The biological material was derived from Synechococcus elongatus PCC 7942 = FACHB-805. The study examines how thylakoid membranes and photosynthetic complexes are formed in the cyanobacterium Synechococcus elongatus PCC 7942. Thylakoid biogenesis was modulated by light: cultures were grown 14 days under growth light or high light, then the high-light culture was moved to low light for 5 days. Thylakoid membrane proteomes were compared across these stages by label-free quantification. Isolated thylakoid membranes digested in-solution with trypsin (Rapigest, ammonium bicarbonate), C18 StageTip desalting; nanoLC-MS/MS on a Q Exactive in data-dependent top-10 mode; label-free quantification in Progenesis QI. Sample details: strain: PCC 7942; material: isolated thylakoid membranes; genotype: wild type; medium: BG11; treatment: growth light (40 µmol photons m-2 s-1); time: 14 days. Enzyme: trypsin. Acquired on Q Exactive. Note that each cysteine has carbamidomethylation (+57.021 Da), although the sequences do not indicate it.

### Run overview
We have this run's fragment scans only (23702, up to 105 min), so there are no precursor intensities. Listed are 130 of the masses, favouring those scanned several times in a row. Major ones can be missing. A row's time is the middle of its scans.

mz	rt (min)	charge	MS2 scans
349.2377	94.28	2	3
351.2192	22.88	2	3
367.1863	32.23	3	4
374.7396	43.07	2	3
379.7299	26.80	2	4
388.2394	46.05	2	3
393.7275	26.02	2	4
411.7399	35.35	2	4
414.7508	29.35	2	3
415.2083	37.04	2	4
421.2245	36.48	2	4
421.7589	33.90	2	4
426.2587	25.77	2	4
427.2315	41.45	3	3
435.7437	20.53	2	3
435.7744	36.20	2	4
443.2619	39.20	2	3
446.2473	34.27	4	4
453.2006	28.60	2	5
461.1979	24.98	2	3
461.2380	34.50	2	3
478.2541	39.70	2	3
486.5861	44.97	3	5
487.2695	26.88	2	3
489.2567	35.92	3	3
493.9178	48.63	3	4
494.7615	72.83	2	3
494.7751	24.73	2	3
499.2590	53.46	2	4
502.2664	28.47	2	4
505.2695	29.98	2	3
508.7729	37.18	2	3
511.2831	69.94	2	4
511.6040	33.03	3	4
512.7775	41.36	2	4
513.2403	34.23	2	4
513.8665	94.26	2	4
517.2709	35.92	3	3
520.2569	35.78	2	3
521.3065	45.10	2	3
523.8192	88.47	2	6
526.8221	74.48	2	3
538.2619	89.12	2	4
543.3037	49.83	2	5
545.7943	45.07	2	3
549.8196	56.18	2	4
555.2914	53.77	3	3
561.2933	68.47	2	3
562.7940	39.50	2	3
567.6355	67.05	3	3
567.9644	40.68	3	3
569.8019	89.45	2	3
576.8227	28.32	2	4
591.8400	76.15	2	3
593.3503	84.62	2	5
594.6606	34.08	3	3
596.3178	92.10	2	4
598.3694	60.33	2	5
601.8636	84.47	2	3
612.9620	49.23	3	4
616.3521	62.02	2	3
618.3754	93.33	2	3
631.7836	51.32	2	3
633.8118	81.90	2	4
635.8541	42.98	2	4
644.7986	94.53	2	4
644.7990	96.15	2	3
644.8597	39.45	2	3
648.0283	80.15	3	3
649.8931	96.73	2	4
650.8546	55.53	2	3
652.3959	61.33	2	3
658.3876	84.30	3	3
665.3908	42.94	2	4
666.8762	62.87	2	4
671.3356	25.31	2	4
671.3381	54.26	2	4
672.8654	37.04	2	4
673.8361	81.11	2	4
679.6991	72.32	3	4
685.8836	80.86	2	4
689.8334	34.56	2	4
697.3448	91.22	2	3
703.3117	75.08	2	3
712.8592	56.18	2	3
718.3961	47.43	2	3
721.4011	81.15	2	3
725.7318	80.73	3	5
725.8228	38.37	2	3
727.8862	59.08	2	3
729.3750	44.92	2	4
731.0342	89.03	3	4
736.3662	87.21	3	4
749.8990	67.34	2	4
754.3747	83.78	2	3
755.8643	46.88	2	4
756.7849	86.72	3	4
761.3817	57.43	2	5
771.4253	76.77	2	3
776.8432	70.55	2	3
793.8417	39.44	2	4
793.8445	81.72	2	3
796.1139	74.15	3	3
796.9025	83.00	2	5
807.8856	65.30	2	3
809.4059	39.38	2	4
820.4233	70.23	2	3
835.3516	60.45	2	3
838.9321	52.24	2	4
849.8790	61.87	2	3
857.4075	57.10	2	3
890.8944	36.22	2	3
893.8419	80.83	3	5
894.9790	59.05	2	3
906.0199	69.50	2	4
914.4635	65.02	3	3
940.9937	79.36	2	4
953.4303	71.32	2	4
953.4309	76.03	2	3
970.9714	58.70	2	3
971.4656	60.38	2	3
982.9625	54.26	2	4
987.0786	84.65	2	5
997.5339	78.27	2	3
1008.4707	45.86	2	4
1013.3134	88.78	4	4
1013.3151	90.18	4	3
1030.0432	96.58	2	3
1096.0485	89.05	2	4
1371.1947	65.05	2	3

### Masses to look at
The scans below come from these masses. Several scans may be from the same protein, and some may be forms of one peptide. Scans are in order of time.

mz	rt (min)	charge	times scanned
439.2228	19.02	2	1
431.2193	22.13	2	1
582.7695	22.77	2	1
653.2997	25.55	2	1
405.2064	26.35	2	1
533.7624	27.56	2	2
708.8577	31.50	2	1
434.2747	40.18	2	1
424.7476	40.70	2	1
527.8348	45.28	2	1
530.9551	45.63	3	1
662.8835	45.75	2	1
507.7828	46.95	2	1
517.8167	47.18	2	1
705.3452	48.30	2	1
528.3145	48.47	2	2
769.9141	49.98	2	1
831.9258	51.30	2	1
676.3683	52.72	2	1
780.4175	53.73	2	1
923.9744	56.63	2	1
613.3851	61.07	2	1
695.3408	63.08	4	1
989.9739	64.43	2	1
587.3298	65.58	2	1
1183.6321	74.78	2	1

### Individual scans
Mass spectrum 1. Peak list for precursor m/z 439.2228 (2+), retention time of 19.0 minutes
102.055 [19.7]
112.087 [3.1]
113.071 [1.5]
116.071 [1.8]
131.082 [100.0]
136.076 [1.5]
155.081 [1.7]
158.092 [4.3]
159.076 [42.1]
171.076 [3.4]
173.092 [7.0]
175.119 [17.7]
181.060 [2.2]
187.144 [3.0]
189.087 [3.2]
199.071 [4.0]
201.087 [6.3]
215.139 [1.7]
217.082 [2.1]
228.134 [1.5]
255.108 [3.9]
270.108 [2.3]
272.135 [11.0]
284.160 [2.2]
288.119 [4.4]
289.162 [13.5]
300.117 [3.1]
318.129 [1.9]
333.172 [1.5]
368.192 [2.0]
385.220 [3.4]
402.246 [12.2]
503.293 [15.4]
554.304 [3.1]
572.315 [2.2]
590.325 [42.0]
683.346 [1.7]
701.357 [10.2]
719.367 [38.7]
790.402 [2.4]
Annotated peaks: Imm-E 102.055 | Imm-R-NH3 112.087 | a2+ 131.082 | y1-NH3+ 158.092 | b2+ 159.076 | int(ST-H2O) 171.076 | int(AE-CO) 173.092 | y1+ 175.119 | int(TL-CO) 187.144 | int(ST) 189.087 | int(ES-H2O) 199.071 | int(AE) 201.087 | int(TL) 215.139 | int(ES) 217.082 | int(LN) 228.134 | b3-H2O+ 270.108 | y2-NH3+ 272.135 | b3+ 288.119 | y2+ 289.162 | int(EST-H2O) 300.117 | int(EST) 318.129 | y3-NH3+ 385.220 | y3+ 402.246 | y4+ 503.293 | y5-H2O+ 572.315 | y5+ 590.325 | y6-H2O+ 701.357 | y6+ 719.367 | y7+ 790.402
Proposed peptide: SAESTLNR
Conf.: secure
From: Protein-export membrane protein SecG (secG, Q8GMT4)

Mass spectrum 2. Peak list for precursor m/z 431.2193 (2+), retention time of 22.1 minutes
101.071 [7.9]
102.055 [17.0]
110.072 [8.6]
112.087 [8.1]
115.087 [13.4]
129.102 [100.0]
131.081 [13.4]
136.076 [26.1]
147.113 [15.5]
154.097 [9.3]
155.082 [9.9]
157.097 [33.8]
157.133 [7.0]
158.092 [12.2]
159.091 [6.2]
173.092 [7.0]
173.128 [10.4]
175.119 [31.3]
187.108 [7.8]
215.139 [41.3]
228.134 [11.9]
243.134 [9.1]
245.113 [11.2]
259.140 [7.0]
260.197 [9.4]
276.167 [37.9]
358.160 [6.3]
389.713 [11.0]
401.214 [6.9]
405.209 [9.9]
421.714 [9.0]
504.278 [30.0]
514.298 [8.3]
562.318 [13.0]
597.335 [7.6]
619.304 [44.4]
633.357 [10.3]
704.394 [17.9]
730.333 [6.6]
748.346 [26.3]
Annotated peaks: Imm-E 102.055 | Imm-R-NH3 112.087 | y1-NH3+ 158.092 | y1+ 175.119 | a2+ 215.139 | b2+ 243.134 | y2-NH3+ 259.140 | y2+ 276.167 | b3+ 358.160 | y3+ 405.209 | y4+ 504.278 | y5+ 619.304 | y6-H2O+ 730.333 | y6+ 748.346
Proposed peptide: LEDVETR
Conf.: secure
From: DUF3084 domain-containing protein (Synpcc7942_0128, Q31S09)

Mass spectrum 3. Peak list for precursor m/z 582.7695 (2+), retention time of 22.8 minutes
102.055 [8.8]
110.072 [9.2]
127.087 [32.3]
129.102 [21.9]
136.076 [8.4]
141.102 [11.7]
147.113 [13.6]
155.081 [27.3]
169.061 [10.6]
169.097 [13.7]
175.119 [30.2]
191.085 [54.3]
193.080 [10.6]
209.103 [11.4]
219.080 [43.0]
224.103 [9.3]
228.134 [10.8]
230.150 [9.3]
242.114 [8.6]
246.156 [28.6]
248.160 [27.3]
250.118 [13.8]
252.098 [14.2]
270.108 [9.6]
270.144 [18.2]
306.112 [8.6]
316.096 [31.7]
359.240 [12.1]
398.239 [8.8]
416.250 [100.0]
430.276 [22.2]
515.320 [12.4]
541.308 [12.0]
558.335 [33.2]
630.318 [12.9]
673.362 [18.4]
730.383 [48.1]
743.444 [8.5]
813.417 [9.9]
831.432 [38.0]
Annotated peaks: a1+ 102.055 | b2-H2O+ 169.061 | y1+ 175.119 | y2+ 246.156 | b3-CH4SO+ 270.108 | a3+ 306.112 | b3-H2O+ 316.096 | y3+ 359.240 | y4+ 430.276 | y5-NH3+ 541.308 | y5+ 558.335 | y6+ 673.362 | y7+ 730.383 | y8-H2O+ 813.417 | y8+ 831.432
Proposed peptide: EGM[Oxidation]TGDQALAR
Conf.: secure
From: Magnesium transporter MgtE (Synpcc7942_1269, Q31NS0)

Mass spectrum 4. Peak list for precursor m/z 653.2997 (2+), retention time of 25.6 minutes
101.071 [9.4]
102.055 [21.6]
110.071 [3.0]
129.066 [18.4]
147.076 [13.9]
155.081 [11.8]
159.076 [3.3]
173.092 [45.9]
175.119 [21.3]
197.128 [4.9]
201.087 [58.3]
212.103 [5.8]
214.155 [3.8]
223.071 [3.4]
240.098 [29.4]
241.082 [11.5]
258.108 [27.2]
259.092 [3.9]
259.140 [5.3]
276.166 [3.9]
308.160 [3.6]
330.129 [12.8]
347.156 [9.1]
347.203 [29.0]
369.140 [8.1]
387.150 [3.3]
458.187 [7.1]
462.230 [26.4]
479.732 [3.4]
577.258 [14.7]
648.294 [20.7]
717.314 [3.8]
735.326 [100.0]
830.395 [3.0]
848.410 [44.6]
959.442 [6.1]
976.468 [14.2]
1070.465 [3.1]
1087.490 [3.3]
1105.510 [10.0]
Annotated peaks: Imm-Q 101.071 | Imm-E 102.055 | int(SA) 159.076 | a2+ 173.092 | y1+ 175.119 | b2+ 201.087 | int(EQ-H2O) 240.098 | int(EE-H2O) 241.082 | int(EQ) 258.108 | int(EE) 259.092 | y2-NH3+ 259.140 | y2+ 276.166 | b3+ 330.129 | y3+ 347.203 | int(EEQ-H2O) 369.140 | int(EEQ) 387.150 | b4+ 458.187 | y4+ 462.230 | y9-H2O++ 479.732 | y5+ 577.258 | y6+ 648.294 | y7-H2O+ 717.314 | y7+ 735.326 | y8-H2O+ 830.395 | y8+ 848.410 | y9-NH3+ 959.442 | y9+ 976.468 | y10-H2O+ 1087.490 | y10+ 1105.510
Proposed peptide: AEEQISADDATR
Conf.: secure
From: Acetolactate synthase (Synpcc7942_0139, Q31RZ8)

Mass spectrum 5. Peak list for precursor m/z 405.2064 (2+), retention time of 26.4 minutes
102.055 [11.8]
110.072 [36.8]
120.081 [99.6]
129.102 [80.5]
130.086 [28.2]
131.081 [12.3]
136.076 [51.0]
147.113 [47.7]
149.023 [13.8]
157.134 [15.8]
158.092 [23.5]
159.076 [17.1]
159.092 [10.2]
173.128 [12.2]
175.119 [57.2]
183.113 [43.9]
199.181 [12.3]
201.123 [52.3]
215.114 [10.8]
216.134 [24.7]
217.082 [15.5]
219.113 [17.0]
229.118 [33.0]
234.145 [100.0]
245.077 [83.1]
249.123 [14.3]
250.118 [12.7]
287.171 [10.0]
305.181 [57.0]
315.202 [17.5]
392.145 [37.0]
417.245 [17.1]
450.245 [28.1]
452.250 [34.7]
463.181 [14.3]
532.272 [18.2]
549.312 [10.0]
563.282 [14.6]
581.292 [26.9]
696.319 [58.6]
Annotated peaks: Imm-E 102.055 | Imm-F 120.081 | y1-H2O+ 129.102 | y1-NH3+ 130.086 | int(AS-CO) 131.081 | y1+ 147.113 | int(AS) 159.076 | a2+ 201.123 | y2-H2O+ 216.134 | int(DE-CO) 217.082 | int(FA) 219.113 | b2+ 229.118 | y2+ 234.145 | int(DE) 245.077 | y3-H2O+ 287.171 | y3+ 305.181 | int(DEF) 392.145 | y4+ 452.250 | int(DEFA) 463.181 | y5-H2O+ 563.282 | y5+ 581.292 | y6+ 696.319
Proposed peptide: LDEFASK
Conf.: secure
From: Acetolactate synthase (Synpcc7942_0139, Q31RZ8)

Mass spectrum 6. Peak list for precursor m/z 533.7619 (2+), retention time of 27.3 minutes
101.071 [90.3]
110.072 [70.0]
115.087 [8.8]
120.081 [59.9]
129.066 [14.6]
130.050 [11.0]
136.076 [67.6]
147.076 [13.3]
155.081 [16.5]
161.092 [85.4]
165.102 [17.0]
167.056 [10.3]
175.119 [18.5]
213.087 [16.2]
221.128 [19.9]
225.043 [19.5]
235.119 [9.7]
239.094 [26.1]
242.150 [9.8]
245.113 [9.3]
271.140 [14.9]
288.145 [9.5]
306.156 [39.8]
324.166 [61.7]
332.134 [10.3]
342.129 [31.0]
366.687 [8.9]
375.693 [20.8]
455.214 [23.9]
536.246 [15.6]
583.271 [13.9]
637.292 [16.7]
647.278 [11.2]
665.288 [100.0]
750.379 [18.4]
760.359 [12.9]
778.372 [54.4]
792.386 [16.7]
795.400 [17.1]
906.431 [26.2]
Annotated peaks: Imm-Q 101.071 | Imm-H 110.072 | y2+ 161.092 | int(PD) 213.087 | int(HP) 235.119 | int(LQ) 242.150 | y3-H2O+ 271.140 | b3-H2O+ 306.156 | b3+ 324.166 | int(PDE) 342.129 | int(PDEL) 455.214 | b5+ 536.246 | int(PDELQ) 583.271 | a6+ 637.292 | b6-H2O+ 647.278 | b6+ 665.288 | a7+ 750.379 | b7-H2O+ 760.359 | b7+ 778.372 | b8+ 906.431
Proposed peptide: VSHPDELQAA
Conf.: secure
From: Acetolactate synthase (Synpcc7942_0139, Q31RZ8)

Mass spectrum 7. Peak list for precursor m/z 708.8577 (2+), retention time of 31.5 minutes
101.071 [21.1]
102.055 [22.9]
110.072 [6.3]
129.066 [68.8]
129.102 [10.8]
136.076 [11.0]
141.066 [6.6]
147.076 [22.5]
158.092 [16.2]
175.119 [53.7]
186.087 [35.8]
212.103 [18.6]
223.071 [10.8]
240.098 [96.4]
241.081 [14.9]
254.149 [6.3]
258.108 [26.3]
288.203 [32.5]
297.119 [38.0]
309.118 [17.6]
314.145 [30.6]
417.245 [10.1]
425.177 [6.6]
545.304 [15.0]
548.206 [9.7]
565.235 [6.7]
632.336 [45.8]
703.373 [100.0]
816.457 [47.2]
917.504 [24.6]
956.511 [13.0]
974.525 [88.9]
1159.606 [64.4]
Annotated peaks: Imm-Q 101.071 | a1+ 102.055 | y1-NH3+ 158.092 | y1+ 175.119 | int(QG) 186.087 | b2-H2O+ 240.098 | b2-NH3+ 241.081 | b2+ 258.108 | y2+ 288.203 | b3-H2O+ 297.119 | int(QGQ) 314.145 | y3+ 417.245 | b4-H2O+ 425.177 | y4+ 545.304 | y5+ 632.336 | y6+ 703.373 | y7+ 816.457 | y8+ 917.504 | y9-H2O+ 956.511 | y9+ 974.525 | y11+ 1159.606
Proposed peptide: EQGQGTIASQELR
Conf.: secure
From: Magnesium transporter MgtE (Synpcc7942_1269, Q31NS0)

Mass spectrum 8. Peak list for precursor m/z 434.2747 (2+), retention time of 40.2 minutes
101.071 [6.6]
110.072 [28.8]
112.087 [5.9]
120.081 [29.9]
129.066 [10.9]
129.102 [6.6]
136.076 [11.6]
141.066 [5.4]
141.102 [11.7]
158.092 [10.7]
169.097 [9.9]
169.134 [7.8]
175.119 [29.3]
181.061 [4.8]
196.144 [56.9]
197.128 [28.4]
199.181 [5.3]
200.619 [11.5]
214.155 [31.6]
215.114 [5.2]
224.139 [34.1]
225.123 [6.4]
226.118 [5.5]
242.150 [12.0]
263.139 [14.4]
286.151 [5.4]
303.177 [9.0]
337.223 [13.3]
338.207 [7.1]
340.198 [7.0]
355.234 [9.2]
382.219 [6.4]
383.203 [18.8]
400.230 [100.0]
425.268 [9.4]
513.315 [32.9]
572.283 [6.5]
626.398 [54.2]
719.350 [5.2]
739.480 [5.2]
Annotated peaks: a1+ 101.071 | Imm-R-NH3 112.087 | int(AG) 129.066 | int(PA-CO) 141.102 | y1-NH3+ 158.092 | int(PA) 169.097 | y1+ 175.119 | y4++ 200.619 | a2+ 214.155 | y2-NH3+ 215.114 | b2-H2O+ 224.139 | b2-NH3+ 225.123 | int(PAG) 226.118 | b2+ 242.150 | y3-NH3+ 286.151 | y3+ 303.177 | b3-H2O+ 337.223 | b3-NH3+ 338.207 | b3+ 355.234 | y4-H2O+ 382.219 | y4-NH3+ 383.203 | y4+ 400.230 | p-H2O++ 425.268 | y5+ 513.315 | y6+ 626.398 | y7+ 739.480
Proposed peptide: QLLLPAGR
Conf.: secure
From: DUF3084 domain-containing protein (Synpcc7942_0128, Q31S09)

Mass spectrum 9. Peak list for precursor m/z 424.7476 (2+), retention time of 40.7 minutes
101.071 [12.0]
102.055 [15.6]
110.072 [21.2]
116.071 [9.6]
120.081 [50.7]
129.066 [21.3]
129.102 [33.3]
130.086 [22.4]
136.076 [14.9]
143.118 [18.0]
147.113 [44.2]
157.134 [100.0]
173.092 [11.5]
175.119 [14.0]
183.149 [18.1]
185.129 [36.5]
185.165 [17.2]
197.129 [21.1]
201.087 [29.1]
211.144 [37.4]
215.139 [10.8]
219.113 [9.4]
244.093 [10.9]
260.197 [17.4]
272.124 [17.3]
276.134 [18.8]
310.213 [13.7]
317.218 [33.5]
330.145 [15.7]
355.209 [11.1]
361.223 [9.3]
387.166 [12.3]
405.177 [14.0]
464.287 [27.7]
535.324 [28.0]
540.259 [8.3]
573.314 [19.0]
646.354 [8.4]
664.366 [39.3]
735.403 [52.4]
Annotated peaks: Imm-E 102.055 | Imm-F 120.081 | y1-H2O+ 129.102 | y1-NH3+ 130.086 | y1+ 147.113 | a2+ 157.134 | int(AE-CO) 173.092 | b2+ 185.129 | int(AE) 201.087 | int(AF) 219.113 | y2+ 260.197 | int(AEA) 272.124 | int(AFG) 276.134 | y3+ 317.218 | int(EAFG) 405.177 | y4+ 464.287 | y5+ 535.324 | y6-H2O+ 646.354 | y6+ 664.366 | y7+ 735.403
Proposed peptide: LAEAFGIK
Conf.: secure
From: Acetolactate synthase (Synpcc7942_0139, Q31RZ8)

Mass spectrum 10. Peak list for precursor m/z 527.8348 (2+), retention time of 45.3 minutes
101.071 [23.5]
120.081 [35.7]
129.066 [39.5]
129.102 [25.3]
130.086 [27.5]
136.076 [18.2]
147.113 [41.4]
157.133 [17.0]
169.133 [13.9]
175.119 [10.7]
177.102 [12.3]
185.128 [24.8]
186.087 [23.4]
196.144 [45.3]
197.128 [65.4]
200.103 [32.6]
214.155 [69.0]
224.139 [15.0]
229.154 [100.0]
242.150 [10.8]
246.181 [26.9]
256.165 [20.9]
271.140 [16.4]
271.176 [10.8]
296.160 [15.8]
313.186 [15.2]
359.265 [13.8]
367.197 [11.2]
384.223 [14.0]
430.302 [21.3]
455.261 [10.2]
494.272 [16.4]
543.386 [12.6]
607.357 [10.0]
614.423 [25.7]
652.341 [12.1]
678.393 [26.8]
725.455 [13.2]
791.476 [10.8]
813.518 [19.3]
Annotated peaks: a1+ 101.071 | y1-H2O+ 129.102 | y1-NH3+ 130.086 | y1+ 147.113 | int(IA-CO) 157.133 | int(IA) 185.128 | int(AQ) 200.103 | a2+ 214.155 | b2-H2O+ 224.139 | y2-NH3+ 229.154 | b2+ 242.150 | y2+ 246.181 | int(AIA) 256.165 | int(AQA) 271.140 | b3-NH3+ 296.160 | b3+ 313.186 | y3+ 359.265 | int(IAQA) 384.223 | y4+ 430.302 | b5-H2O+ 494.272 | y5+ 543.386 | b6-H2O+ 607.357 | y6+ 614.423 | b7-H2O+ 678.393 | y7-NH3+ 725.455 | b8-H2O+ 791.476 | y8+ 813.518
Proposed peptide: QIAQAIALVK
Conf.: secure
From: Acetolactate synthase (Synpcc7942_0139, Q31RZ8)

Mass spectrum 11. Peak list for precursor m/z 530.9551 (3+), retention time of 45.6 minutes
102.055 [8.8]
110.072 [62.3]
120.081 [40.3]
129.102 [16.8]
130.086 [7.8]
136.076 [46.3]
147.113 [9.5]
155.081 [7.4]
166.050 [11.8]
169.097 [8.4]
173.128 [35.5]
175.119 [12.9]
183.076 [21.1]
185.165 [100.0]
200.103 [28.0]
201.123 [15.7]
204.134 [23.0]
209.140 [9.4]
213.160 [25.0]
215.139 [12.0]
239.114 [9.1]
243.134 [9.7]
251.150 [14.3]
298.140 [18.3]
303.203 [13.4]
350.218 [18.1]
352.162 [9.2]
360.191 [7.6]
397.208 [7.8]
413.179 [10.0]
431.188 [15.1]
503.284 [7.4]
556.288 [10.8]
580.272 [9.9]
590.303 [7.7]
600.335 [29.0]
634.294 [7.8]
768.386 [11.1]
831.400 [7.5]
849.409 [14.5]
Annotated peaks: Imm-E 102.055 | Imm-H 110.072 | y1-H2O+ 129.102 | y1-NH3+ 130.086 | y1+ 147.113 | b2-NH3+ 183.076 | b2+ 200.103 | y2+ 204.134 | int(PAE) 298.140 | y3+ 303.203 | int(VIH) 350.218 | int(HVD) 352.162 | int(IDPA) 397.208 | y5+ 503.284 | y11++ 590.303 | y6+ 600.335
Proposed peptide: AQVIHVDIDPAEVGK
Conf.: secure
From: Acetolactate synthase (Synpcc7942_0139, Q31RZ8)

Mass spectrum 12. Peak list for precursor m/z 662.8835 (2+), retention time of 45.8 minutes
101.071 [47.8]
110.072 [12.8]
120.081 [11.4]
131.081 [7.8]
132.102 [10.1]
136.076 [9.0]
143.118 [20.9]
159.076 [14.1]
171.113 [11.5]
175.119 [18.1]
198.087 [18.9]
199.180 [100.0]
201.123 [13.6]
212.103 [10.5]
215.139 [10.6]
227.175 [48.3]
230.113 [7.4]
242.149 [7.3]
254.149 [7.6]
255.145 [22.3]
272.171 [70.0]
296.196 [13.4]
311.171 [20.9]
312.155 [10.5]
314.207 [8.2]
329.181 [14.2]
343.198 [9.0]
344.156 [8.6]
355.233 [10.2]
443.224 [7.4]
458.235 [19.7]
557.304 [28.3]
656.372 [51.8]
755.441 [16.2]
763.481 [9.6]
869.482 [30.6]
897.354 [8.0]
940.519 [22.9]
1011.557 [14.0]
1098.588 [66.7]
Annotated peaks: int(SA-CO) 131.081 | int(SA) 159.076 | y1+ 175.119 | a2+ 199.180 | int(LS) 201.123 | int(SAA-H2O) 212.103 | b2+ 227.175 | int(SAA) 230.113 | y2-NH3+ 255.145 | y2+ 272.171 | b3-H2O+ 296.196 | b3+ 314.207 | int(LSAA) 343.198 | int(SAAN) 344.156 | int(VVVG) 355.233 | y4+ 458.235 | y5+ 557.304 | y6+ 656.372 | y7+ 755.441 | y8+ 869.482 | y9+ 940.519 | y10+ 1011.557 | y11+ 1098.588
Proposed peptide: ILSAANVVVGEPR
Conf.: secure
From: DUF3084 domain-containing protein (Synpcc7942_0128, Q31S09)

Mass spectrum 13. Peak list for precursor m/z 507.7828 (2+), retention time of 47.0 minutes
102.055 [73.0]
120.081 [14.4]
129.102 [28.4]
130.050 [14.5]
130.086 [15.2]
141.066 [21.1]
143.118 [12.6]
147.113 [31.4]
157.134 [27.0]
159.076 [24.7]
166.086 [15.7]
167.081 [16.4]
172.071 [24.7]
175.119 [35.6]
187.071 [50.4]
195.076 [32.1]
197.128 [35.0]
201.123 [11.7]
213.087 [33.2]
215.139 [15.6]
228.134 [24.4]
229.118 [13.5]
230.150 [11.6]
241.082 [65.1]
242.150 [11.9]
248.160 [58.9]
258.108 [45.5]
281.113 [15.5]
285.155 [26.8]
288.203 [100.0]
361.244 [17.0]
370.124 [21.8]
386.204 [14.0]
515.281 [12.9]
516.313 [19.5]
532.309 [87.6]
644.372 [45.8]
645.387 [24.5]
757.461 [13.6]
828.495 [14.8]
Annotated peaks: a2+ 159.076 | y1+ 175.119 | b2+ 187.071 | b3+ 258.108 | y2+ 288.203 | y3-NH3+ 386.204 | y4+ 516.313 | y5+ 644.372 | y6+ 757.461 | y7+ 828.495
Proposed peptide: ADALQLDLR
Conf.: secure
From: DUF3084 domain-containing protein (Synpcc7942_0128, Q31S09)

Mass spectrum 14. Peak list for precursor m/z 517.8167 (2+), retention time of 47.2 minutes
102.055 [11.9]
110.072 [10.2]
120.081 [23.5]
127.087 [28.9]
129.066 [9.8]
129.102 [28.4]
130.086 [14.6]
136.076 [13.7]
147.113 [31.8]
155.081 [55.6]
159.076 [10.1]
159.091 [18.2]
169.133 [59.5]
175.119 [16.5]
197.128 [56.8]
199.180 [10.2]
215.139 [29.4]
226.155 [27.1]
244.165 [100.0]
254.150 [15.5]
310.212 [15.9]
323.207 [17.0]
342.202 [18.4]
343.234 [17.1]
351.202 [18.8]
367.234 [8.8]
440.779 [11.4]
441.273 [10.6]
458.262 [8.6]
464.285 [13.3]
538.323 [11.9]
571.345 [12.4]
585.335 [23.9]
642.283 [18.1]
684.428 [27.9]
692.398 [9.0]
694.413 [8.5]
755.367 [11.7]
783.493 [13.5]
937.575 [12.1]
Annotated peaks: a2+ 127.087 | y1-H2O+ 129.102 | y1-NH3+ 130.086 | y1+ 147.113 | b2+ 155.081 | int(PV-CO) 169.133 | int(PV) 197.128 | y2-H2O+ 226.155 | y2+ 244.165 | int(GPV) 254.150 | int(PVL) 310.212 | a4+ 323.207 | int(LID) 342.202 | y3+ 343.234 | b4+ 351.202 | int(GPVL) 367.234 | y8++ 440.779 | int(VLID) 441.273 | y4+ 458.262 | b5+ 464.285 | int(PVLID) 538.323 | y5+ 571.345 | y6+ 684.428 | b7+ 692.398 | y7+ 783.493 | y9+ 937.575
Proposed peptide: PGPVLIDVPK
Conf.: secure
From: Acetolactate synthase (Synpcc7942_0139, Q31RZ8)

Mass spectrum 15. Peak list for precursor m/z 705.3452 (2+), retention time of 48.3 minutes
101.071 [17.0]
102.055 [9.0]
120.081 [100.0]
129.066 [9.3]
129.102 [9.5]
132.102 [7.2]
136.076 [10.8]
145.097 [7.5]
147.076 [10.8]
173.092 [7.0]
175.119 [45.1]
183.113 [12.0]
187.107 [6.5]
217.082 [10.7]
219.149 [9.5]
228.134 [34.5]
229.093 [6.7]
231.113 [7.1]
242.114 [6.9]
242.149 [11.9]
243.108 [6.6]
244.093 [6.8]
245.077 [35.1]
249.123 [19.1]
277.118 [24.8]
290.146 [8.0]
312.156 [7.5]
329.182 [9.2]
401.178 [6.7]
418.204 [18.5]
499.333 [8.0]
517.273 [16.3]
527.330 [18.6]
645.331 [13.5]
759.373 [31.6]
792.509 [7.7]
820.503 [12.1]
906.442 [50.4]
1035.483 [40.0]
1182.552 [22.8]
Annotated peaks: a2+ 101.071 | Imm-E 102.055 | Imm-F 120.081 | b2+ 129.066 | y1+ 175.119 | b3+ 228.134 | int(NQ) 243.108 | int(QD) 244.093 | int(FE-CO) 249.123 | int(FE) 277.118 | y2+ 290.146 | y3-NH3+ 401.178 | y3+ 418.204 | y4+ 517.273 | y5+ 645.331 | y6+ 759.373 | y7+ 906.442 | y8+ 1035.483 | y9+ 1182.552
Proposed peptide: AGVFEFNQVQDR
Conf.: secure
From: DUF3084 domain-containing protein (Synpcc7942_0128, Q31S09)

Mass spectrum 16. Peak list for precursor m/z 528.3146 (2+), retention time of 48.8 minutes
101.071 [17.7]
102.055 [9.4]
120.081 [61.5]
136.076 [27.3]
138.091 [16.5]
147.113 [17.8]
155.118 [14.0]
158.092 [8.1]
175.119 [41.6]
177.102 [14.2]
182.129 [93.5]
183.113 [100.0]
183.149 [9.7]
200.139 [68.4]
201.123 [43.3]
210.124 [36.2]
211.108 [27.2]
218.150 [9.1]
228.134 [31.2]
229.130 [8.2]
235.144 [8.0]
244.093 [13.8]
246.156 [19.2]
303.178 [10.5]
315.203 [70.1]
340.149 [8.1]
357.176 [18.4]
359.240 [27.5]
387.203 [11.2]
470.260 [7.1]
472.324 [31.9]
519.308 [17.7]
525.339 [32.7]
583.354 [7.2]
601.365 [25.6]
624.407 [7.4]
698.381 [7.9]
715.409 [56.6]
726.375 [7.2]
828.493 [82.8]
Annotated peaks: a1+ 101.071 | Imm-E 102.055 | y1-NH3+ 158.092 | y1+ 175.119 | a2+ 200.139 | b2-H2O+ 210.124 | b2-NH3+ 211.108 | b2+ 228.134 | y2-NH3+ 229.130 | int(NE) 244.093 | y2+ 246.156 | int(LNE) 357.176 | y3+ 359.240 | int(LNEL) 470.260 | y4+ 472.324 | p-H2O++ 519.308 | y5-H2O+ 583.354 | y5+ 601.365 | y6-NH3+ 698.381 | y6+ 715.409 | y7+ 828.493
Proposed peptide: QVLNELLAR
Conf.: secure
From: Acetolactate synthase (Synpcc7942_0139, Q31RZ8)

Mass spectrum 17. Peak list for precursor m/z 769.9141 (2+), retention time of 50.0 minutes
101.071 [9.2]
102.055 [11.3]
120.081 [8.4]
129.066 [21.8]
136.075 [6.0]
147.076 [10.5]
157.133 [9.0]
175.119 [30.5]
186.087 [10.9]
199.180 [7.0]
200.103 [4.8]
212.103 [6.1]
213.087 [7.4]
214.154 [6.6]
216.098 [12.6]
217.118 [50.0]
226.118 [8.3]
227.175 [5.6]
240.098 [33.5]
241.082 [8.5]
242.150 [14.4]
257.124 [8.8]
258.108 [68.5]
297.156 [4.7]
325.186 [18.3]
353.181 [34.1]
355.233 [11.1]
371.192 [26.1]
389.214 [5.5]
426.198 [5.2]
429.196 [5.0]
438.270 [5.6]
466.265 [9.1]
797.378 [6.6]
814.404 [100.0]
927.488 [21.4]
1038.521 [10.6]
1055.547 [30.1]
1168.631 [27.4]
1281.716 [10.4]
Annotated peaks: Imm-Q 101.071 | a1+ 102.055 | y1+ 175.119 | int(II-CO) 199.180 | int(QA) 200.103 | int(QI-CO) 214.154 | int(PQ) 226.118 | int(II) 227.175 | b2-H2O+ 240.098 | b2-NH3+ 241.082 | int(QI) 242.150 | b2+ 258.108 | int(PQA) 297.156 | b3-H2O+ 353.181 | int(QII) 355.233 | b3+ 371.192 | y3+ 389.214 | int(PQAE) 426.198 | b4-H2O+ 466.265 | y7-NH3+ 797.378 | y7+ 814.404 | y8+ 927.488 | y9-NH3+ 1038.521 | y9+ 1055.547 | y10+ 1168.631 | y11+ 1281.716
Proposed peptide: EQIIQIPQAEVDR
Conf.: secure
From: DUF3084 domain-containing protein (Synpcc7942_0128, Q31S09)

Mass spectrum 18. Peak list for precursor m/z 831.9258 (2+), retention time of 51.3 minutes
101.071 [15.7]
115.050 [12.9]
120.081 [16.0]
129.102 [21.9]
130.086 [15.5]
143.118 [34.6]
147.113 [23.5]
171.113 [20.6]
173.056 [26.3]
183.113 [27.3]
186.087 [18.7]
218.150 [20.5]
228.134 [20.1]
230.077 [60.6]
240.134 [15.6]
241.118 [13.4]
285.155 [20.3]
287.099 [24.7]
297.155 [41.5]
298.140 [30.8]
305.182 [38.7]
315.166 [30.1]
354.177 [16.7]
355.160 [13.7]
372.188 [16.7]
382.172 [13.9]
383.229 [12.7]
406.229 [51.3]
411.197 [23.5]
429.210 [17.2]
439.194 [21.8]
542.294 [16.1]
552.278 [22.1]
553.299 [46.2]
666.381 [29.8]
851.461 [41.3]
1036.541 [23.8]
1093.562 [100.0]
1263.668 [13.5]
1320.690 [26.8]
Annotated peaks: Imm-Q 101.071 | int(GG) 115.050 | Imm-F 120.081 | y1-H2O+ 129.102 | y1-NH3+ 130.086 | int(GL-CO) 143.118 | y1+ 147.113 | int(GL) 171.113 | b2+ 173.056 | int(GQ) 186.087 | y2+ 218.150 | int(GLG) 228.134 | b3+ 230.077 | int(GLGG) 285.155 | y3+ 305.182 | b5-H2O+ 382.172 | y4+ 406.229 | b6-H2O+ 439.194 | b7-H2O+ 552.278 | y5+ 553.299 | y6+ 666.381 | y8+ 851.461 | y10+ 1036.541 | y11+ 1093.562 | y13+ 1263.668 | y14+ 1320.690
Proposed peptide: GDGLGGIGGQGQLFTSAK
Conf.: secure
From: Protein-export membrane protein SecG (secG, Q8GMT4)

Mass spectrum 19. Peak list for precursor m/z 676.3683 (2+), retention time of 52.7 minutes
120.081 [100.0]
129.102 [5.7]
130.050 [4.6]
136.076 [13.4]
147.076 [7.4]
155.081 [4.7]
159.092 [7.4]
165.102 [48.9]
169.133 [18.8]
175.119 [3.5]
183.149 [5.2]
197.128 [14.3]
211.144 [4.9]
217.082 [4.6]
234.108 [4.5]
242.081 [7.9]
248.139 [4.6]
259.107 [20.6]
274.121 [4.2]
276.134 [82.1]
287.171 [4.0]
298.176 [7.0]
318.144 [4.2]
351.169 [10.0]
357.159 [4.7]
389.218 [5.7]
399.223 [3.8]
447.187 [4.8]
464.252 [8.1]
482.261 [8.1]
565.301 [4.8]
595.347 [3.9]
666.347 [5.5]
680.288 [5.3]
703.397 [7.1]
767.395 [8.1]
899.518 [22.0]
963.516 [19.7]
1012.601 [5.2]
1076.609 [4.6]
Annotated peaks: Imm-F 120.081 | y1-H2O+ 129.102 | int(PV-CO) 169.133 | int(LP-CO) 183.149 | int(PV) 197.128 | int(LP) 211.144 | a2+ 248.139 | b2-NH3+ 259.107 | b2+ 276.134 | y3-CH4SO+ 287.171 | int(PVT) 298.176 | y3+ 351.169 | b3+ 389.218 | int(PVTT) 399.223 | y4+ 464.252 | y9++ 482.261 | y5+ 565.301 | y6+ 666.347 | y7-CH4SO+ 703.397 | y7+ 767.395 | y9-CH4SO+ 899.518 | y9+ 963.516 | y10-CH4SO+ 1012.601 | y10+ 1076.609
Proposed peptide: FQLPVTTTLM[Oxidation]GK
Conf.: secure
From: Acetolactate synthase (Synpcc7942_0139, Q31RZ8)

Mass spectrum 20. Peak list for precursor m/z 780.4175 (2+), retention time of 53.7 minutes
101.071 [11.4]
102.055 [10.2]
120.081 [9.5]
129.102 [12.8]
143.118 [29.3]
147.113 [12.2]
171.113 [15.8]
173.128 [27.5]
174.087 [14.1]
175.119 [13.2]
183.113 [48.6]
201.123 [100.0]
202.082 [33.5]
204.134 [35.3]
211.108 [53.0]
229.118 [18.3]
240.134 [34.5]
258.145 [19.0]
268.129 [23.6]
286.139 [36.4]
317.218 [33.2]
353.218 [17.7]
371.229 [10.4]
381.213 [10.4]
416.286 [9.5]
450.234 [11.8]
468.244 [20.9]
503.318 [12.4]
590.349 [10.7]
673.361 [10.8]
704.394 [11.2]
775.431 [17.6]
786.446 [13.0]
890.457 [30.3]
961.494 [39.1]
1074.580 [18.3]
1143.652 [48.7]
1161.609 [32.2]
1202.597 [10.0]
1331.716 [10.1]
Annotated peaks: Imm-Q 101.071 | Imm-E 102.055 | Imm-F 120.081 | a2+ 174.087 | y1+ 175.119 | b2+ 202.082 | y5+ 673.361 | y6+ 786.446 | y9+ 1143.652
Proposed peptide: NSSQPFLIEQLQR
Conf.: favoured
From: Molybdopterin molybdenumtransferase (moeA, Q56207), if the peptide is right

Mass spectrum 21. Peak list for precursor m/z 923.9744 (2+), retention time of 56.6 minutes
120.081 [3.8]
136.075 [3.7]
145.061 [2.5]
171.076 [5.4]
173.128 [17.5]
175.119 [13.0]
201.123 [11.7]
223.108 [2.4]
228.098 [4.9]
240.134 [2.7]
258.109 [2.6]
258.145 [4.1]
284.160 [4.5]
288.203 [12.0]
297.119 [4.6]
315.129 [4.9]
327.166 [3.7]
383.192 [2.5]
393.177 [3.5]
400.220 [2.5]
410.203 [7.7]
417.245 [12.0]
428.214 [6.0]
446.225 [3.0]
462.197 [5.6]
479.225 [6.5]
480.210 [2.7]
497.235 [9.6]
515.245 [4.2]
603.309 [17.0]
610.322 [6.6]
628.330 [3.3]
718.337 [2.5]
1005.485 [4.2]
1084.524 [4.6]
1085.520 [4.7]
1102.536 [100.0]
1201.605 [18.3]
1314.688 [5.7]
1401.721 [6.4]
Annotated peaks: int(GS) 145.061 | a2+ 173.128 | y1+ 175.119 | b2+ 201.123 | b3-H2O+ 240.134 | b3+ 258.145 | int(VPS) 284.160 | y2+ 288.203 | b4-H2O+ 327.166 | y3-NH3+ 400.220 | y3+ 417.245 | b5-H2O+ 428.214 | b5+ 446.225 | b6-H2O+ 515.245 | y5+ 603.309 | b7-H2O+ 628.330 | y6+ 718.337 | y9+ 1005.485 | y10-H2O+ 1084.524 | y10-NH3+ 1085.520 | y10+ 1102.536 | y11+ 1201.605 | y12+ 1314.688 | y13+ 1401.721
Proposed peptide: SIGSTSLVPSSLDADELR
Conf.: secure
From: DUF3084 domain-containing protein (Synpcc7942_0128, Q31S09)

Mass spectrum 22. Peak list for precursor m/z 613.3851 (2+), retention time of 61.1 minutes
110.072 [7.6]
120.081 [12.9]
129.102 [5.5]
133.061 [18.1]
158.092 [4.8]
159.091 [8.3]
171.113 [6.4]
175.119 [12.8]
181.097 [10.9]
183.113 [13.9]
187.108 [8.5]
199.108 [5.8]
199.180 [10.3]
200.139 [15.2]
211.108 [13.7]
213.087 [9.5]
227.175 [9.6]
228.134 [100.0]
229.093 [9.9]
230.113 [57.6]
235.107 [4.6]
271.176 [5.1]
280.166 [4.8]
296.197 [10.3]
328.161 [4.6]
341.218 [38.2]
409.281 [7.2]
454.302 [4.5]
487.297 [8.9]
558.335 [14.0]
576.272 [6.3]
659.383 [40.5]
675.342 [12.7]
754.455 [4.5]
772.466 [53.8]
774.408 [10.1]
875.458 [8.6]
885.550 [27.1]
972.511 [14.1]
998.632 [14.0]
Annotated peaks: y1-NH3+ 158.092 | y1+ 175.119 | int(LL-CO) 199.180 | a2+ 200.139 | b2-NH3+ 211.108 | int(LL) 227.175 | b2+ 228.134 | y2-NH3+ 271.176 | b3+ 341.218 | b4+ 454.302 | y4+ 487.297 | y5+ 558.335 | y6+ 659.383 | y7-H2O+ 754.455 | y7+ 772.466 | y8+ 885.550 | y9+ 998.632
Proposed peptide: INLLLTAAQLR
Conf.: secure
From: DUF3084 domain-containing protein (Synpcc7942_0128, Q31S09)

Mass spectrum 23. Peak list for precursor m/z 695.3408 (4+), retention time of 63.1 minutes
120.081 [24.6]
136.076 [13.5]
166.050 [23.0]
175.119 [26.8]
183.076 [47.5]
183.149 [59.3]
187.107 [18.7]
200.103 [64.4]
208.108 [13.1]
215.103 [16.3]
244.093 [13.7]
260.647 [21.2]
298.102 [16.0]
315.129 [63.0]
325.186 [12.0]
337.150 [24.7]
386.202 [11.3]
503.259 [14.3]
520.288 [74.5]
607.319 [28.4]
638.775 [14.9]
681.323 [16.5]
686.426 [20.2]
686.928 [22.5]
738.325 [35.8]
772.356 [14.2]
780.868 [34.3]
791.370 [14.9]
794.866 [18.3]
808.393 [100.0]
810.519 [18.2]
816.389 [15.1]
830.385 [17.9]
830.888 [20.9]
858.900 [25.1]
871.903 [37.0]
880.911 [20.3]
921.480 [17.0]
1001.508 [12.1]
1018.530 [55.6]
Annotated peaks: none
Proposed peptide: unknown

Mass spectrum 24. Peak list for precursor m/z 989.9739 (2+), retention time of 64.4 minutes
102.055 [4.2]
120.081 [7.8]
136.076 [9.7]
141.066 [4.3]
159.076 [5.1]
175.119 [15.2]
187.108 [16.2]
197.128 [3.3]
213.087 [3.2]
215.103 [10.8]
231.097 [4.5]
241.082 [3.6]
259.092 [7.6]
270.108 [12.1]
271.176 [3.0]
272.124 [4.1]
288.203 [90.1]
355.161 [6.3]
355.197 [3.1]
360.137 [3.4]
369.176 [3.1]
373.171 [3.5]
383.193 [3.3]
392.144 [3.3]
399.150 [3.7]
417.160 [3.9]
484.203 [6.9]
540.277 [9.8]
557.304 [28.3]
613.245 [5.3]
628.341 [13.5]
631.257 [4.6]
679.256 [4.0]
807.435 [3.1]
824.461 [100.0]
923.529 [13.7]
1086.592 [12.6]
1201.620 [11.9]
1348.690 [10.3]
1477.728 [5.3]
Annotated peaks: Imm-E 102.055 | Imm-F 120.081 | Imm-Y 136.076 | int(GT-H2O) 141.066 | int(GT) 159.076 | y1+ 175.119 | a2+ 187.108 | int(VP) 197.128 | int(TE-H2O) 213.087 | b2+ 215.103 | int(TE) 231.097 | int(EE-H2O) 241.082 | int(EE) 259.092 | int(PGD) 270.108 | y2-NH3+ 271.176 | b3+ 272.124 | y2+ 288.203 | b4-H2O+ 355.161 | int(TEE) 360.137 | b4+ 373.171 | int(PGDI) 383.193 | int(EFD) 392.144 | int(GTEE) 417.160 | b5-H2O+ 484.203 | y5-NH3+ 540.277 | y5+ 557.304 | b6-H2O+ 613.245 | y6+ 628.341 | b6+ 631.257 | y8-NH3+ 807.435 | y8+ 824.461 | y9+ 923.529 | y10+ 1086.592 | y11+ 1201.620 | y12+ 1348.690 | y13+ 1477.728
Proposed peptide: DVGTEEFDYVPVAPGDIR
Conf.: secure
From: Acetolactate synthase (Synpcc7942_0139, Q31RZ8)

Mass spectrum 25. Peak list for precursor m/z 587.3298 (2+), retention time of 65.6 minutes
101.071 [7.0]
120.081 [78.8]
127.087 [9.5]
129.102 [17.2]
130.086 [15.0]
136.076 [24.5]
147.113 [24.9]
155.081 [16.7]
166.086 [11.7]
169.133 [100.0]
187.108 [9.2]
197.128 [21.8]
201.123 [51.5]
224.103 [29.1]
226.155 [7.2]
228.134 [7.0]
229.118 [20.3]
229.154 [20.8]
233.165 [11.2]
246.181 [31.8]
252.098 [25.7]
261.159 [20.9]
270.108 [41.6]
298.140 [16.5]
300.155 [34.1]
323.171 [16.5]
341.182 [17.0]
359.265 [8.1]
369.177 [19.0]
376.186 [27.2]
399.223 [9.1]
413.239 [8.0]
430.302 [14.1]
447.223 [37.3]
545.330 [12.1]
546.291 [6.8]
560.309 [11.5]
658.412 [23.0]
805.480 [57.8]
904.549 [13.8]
Annotated peaks: Imm-F 120.081 | int(GP-CO) 127.087 | y1-H2O+ 129.102 | y1-NH3+ 130.086 | y1+ 147.113 | int(GP) 155.081 | int(PV-CO) 169.133 | int(PV) 197.128 | int(LD-CO) 201.123 | int(LD) 229.118 | y2-NH3+ 229.154 | int(FL-CO) 233.165 | y2+ 246.181 | b3-H2O+ 252.098 | int(FL) 261.159 | b3+ 270.108 | int(LDA) 300.155 | a4+ 341.182 | y3+ 359.265 | b4+ 369.177 | int(FLD) 376.186 | int(DAIV) 399.223 | int(LDAI) 413.239 | y4+ 430.302 | int(FLDA) 447.223 | y5+ 545.330 | y6+ 658.412 | y7+ 805.480 | y8+ 904.549
Proposed peptide: DGPVFLDAIVK
Conf.: secure
From: Acetolactate synthase (Synpcc7942_0139, Q31RZ8)

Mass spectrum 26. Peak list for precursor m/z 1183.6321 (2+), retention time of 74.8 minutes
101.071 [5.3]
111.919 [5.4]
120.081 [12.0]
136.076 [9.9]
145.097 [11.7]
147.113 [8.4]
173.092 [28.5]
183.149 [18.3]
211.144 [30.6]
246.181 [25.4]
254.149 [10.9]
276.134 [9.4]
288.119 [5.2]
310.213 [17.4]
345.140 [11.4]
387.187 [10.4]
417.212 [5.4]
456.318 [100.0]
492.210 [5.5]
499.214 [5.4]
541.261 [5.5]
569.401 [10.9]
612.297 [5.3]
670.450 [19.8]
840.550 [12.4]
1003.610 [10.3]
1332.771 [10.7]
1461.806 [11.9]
Annotated peaks: Imm-Q 101.071 | Imm-F 120.081 | Imm-Y 136.076 | a2+ 145.097 | y1+ 147.113 | b2+ 173.092 | int(LP-CO) 183.149 | int(LP) 211.144 | y2+ 246.181 | int(FQ) 276.134 | int(TDA) 288.119 | int(PIV) 310.213 | int(GTDA) 345.140 | int(IGTD) 387.187 | y4+ 456.318 | b6-H2O+ 541.261 | y5+ 569.401 | b7-H2O+ 612.297 | y6+ 670.450 | y8+ 840.550 | y9+ 1003.610 | y12+ 1332.771 | y13+ 1461.806
Proposed peptide: TAIGTDAFQETDIYGITLPIVK
Conf.: probable
From: Acetolactate synthase (Synpcc7942_0139, Q31RZ8)

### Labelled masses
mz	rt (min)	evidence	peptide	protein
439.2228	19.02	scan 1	SAESTLNR	secG
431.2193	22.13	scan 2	LEDVETR	DUF3084 domain-containing protein (Q31S09)
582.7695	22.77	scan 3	EGM[Oxidation]TGDQALAR	Magnesium transporter MgtE (Q31NS0)
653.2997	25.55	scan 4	AEEQISADDATR	Acetolactate synthase (Q31RZ8)
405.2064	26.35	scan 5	LDEFASK	Acetolactate synthase (Q31RZ8)
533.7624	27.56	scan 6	VSHPDELQAA	Acetolactate synthase (Q31RZ8)
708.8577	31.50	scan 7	EQGQGTIASQELR	Magnesium transporter MgtE (Q31NS0)
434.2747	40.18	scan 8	QLLLPAGR	DUF3084 domain-containing protein (Q31S09)
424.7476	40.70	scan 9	LAEAFGIK	Acetolactate synthase (Q31RZ8)
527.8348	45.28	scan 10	QIAQAIALVK	Acetolactate synthase (Q31RZ8)
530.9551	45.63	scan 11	AQVIHVDIDPAEVGK	Acetolactate synthase (Q31RZ8)
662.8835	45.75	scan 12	ILSAANVVVGEPR	DUF3084 domain-containing protein (Q31S09)
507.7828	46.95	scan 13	ADALQLDLR	DUF3084 domain-containing protein (Q31S09)
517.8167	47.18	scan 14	PGPVLIDVPK	Acetolactate synthase (Q31RZ8)
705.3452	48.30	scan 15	AGVFEFNQVQDR	DUF3084 domain-containing protein (Q31S09)
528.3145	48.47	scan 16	QVLNELLAR	Acetolactate synthase (Q31RZ8)
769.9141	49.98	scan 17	EQIIQIPQAEVDR	DUF3084 domain-containing protein (Q31S09)
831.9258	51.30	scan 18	GDGLGGIGGQGQLFTSAK	secG
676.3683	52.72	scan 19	FQLPVTTTLM[Oxidation]GK	Acetolactate synthase (Q31RZ8)
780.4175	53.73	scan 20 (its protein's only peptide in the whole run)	NSSQPFLIEQLQR (uncertain)	moeA, if the peptide is right (rests on one peptide)
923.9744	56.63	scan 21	SIGSTSLVPSSLDADELR	DUF3084 domain-containing protein (Q31S09)
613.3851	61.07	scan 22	INLLLTAAQLR	DUF3084 domain-containing protein (Q31S09)
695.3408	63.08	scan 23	unknown	-
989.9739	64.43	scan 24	DVGTEEFDYVPVAPGDIR	Acetolactate synthase (Q31RZ8)
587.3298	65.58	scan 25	DGPVFLDAIVK	Acetolactate synthase (Q31RZ8)
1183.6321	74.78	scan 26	TAIGTDAFQETDIYGITLPIVK	Acetolactate synthase (Q31RZ8)

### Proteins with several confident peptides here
- Scans 1 and 18: 2 peptides of Protein-export membrane protein SecG (secG, Q8GMT4). These scans cover residues 28-53 of its 79 residues.
- Scans 2, 8, 12, 13, 15, 17, 21 and 22: 8 peptides of DUF3084 domain-containing protein (Synpcc7942_0128, Q31S09). These scans cover residues 73-84, 141-147, 275-287, 302-314, 325-350, 353-363 and 411-419 of its 432 residues.
- Scans 3 and 7: 2 peptides of Magnesium transporter MgtE (Synpcc7942_1269, Q31NS0). These scans cover residues 7-19 and 161-171 of its 465 residues.
- Scans 4, 5, 6, 9, 10, 11, 14, 16, 19, 24, 25 and 26: 12 peptides of Acetolactate synthase (Synpcc7942_0139, Q31RZ8). These scans cover residues 117-138, 165-192, 206-215, 244-255, 302-323, 337-357, 517-524, 528-537 and 545-555 of its 612 residues.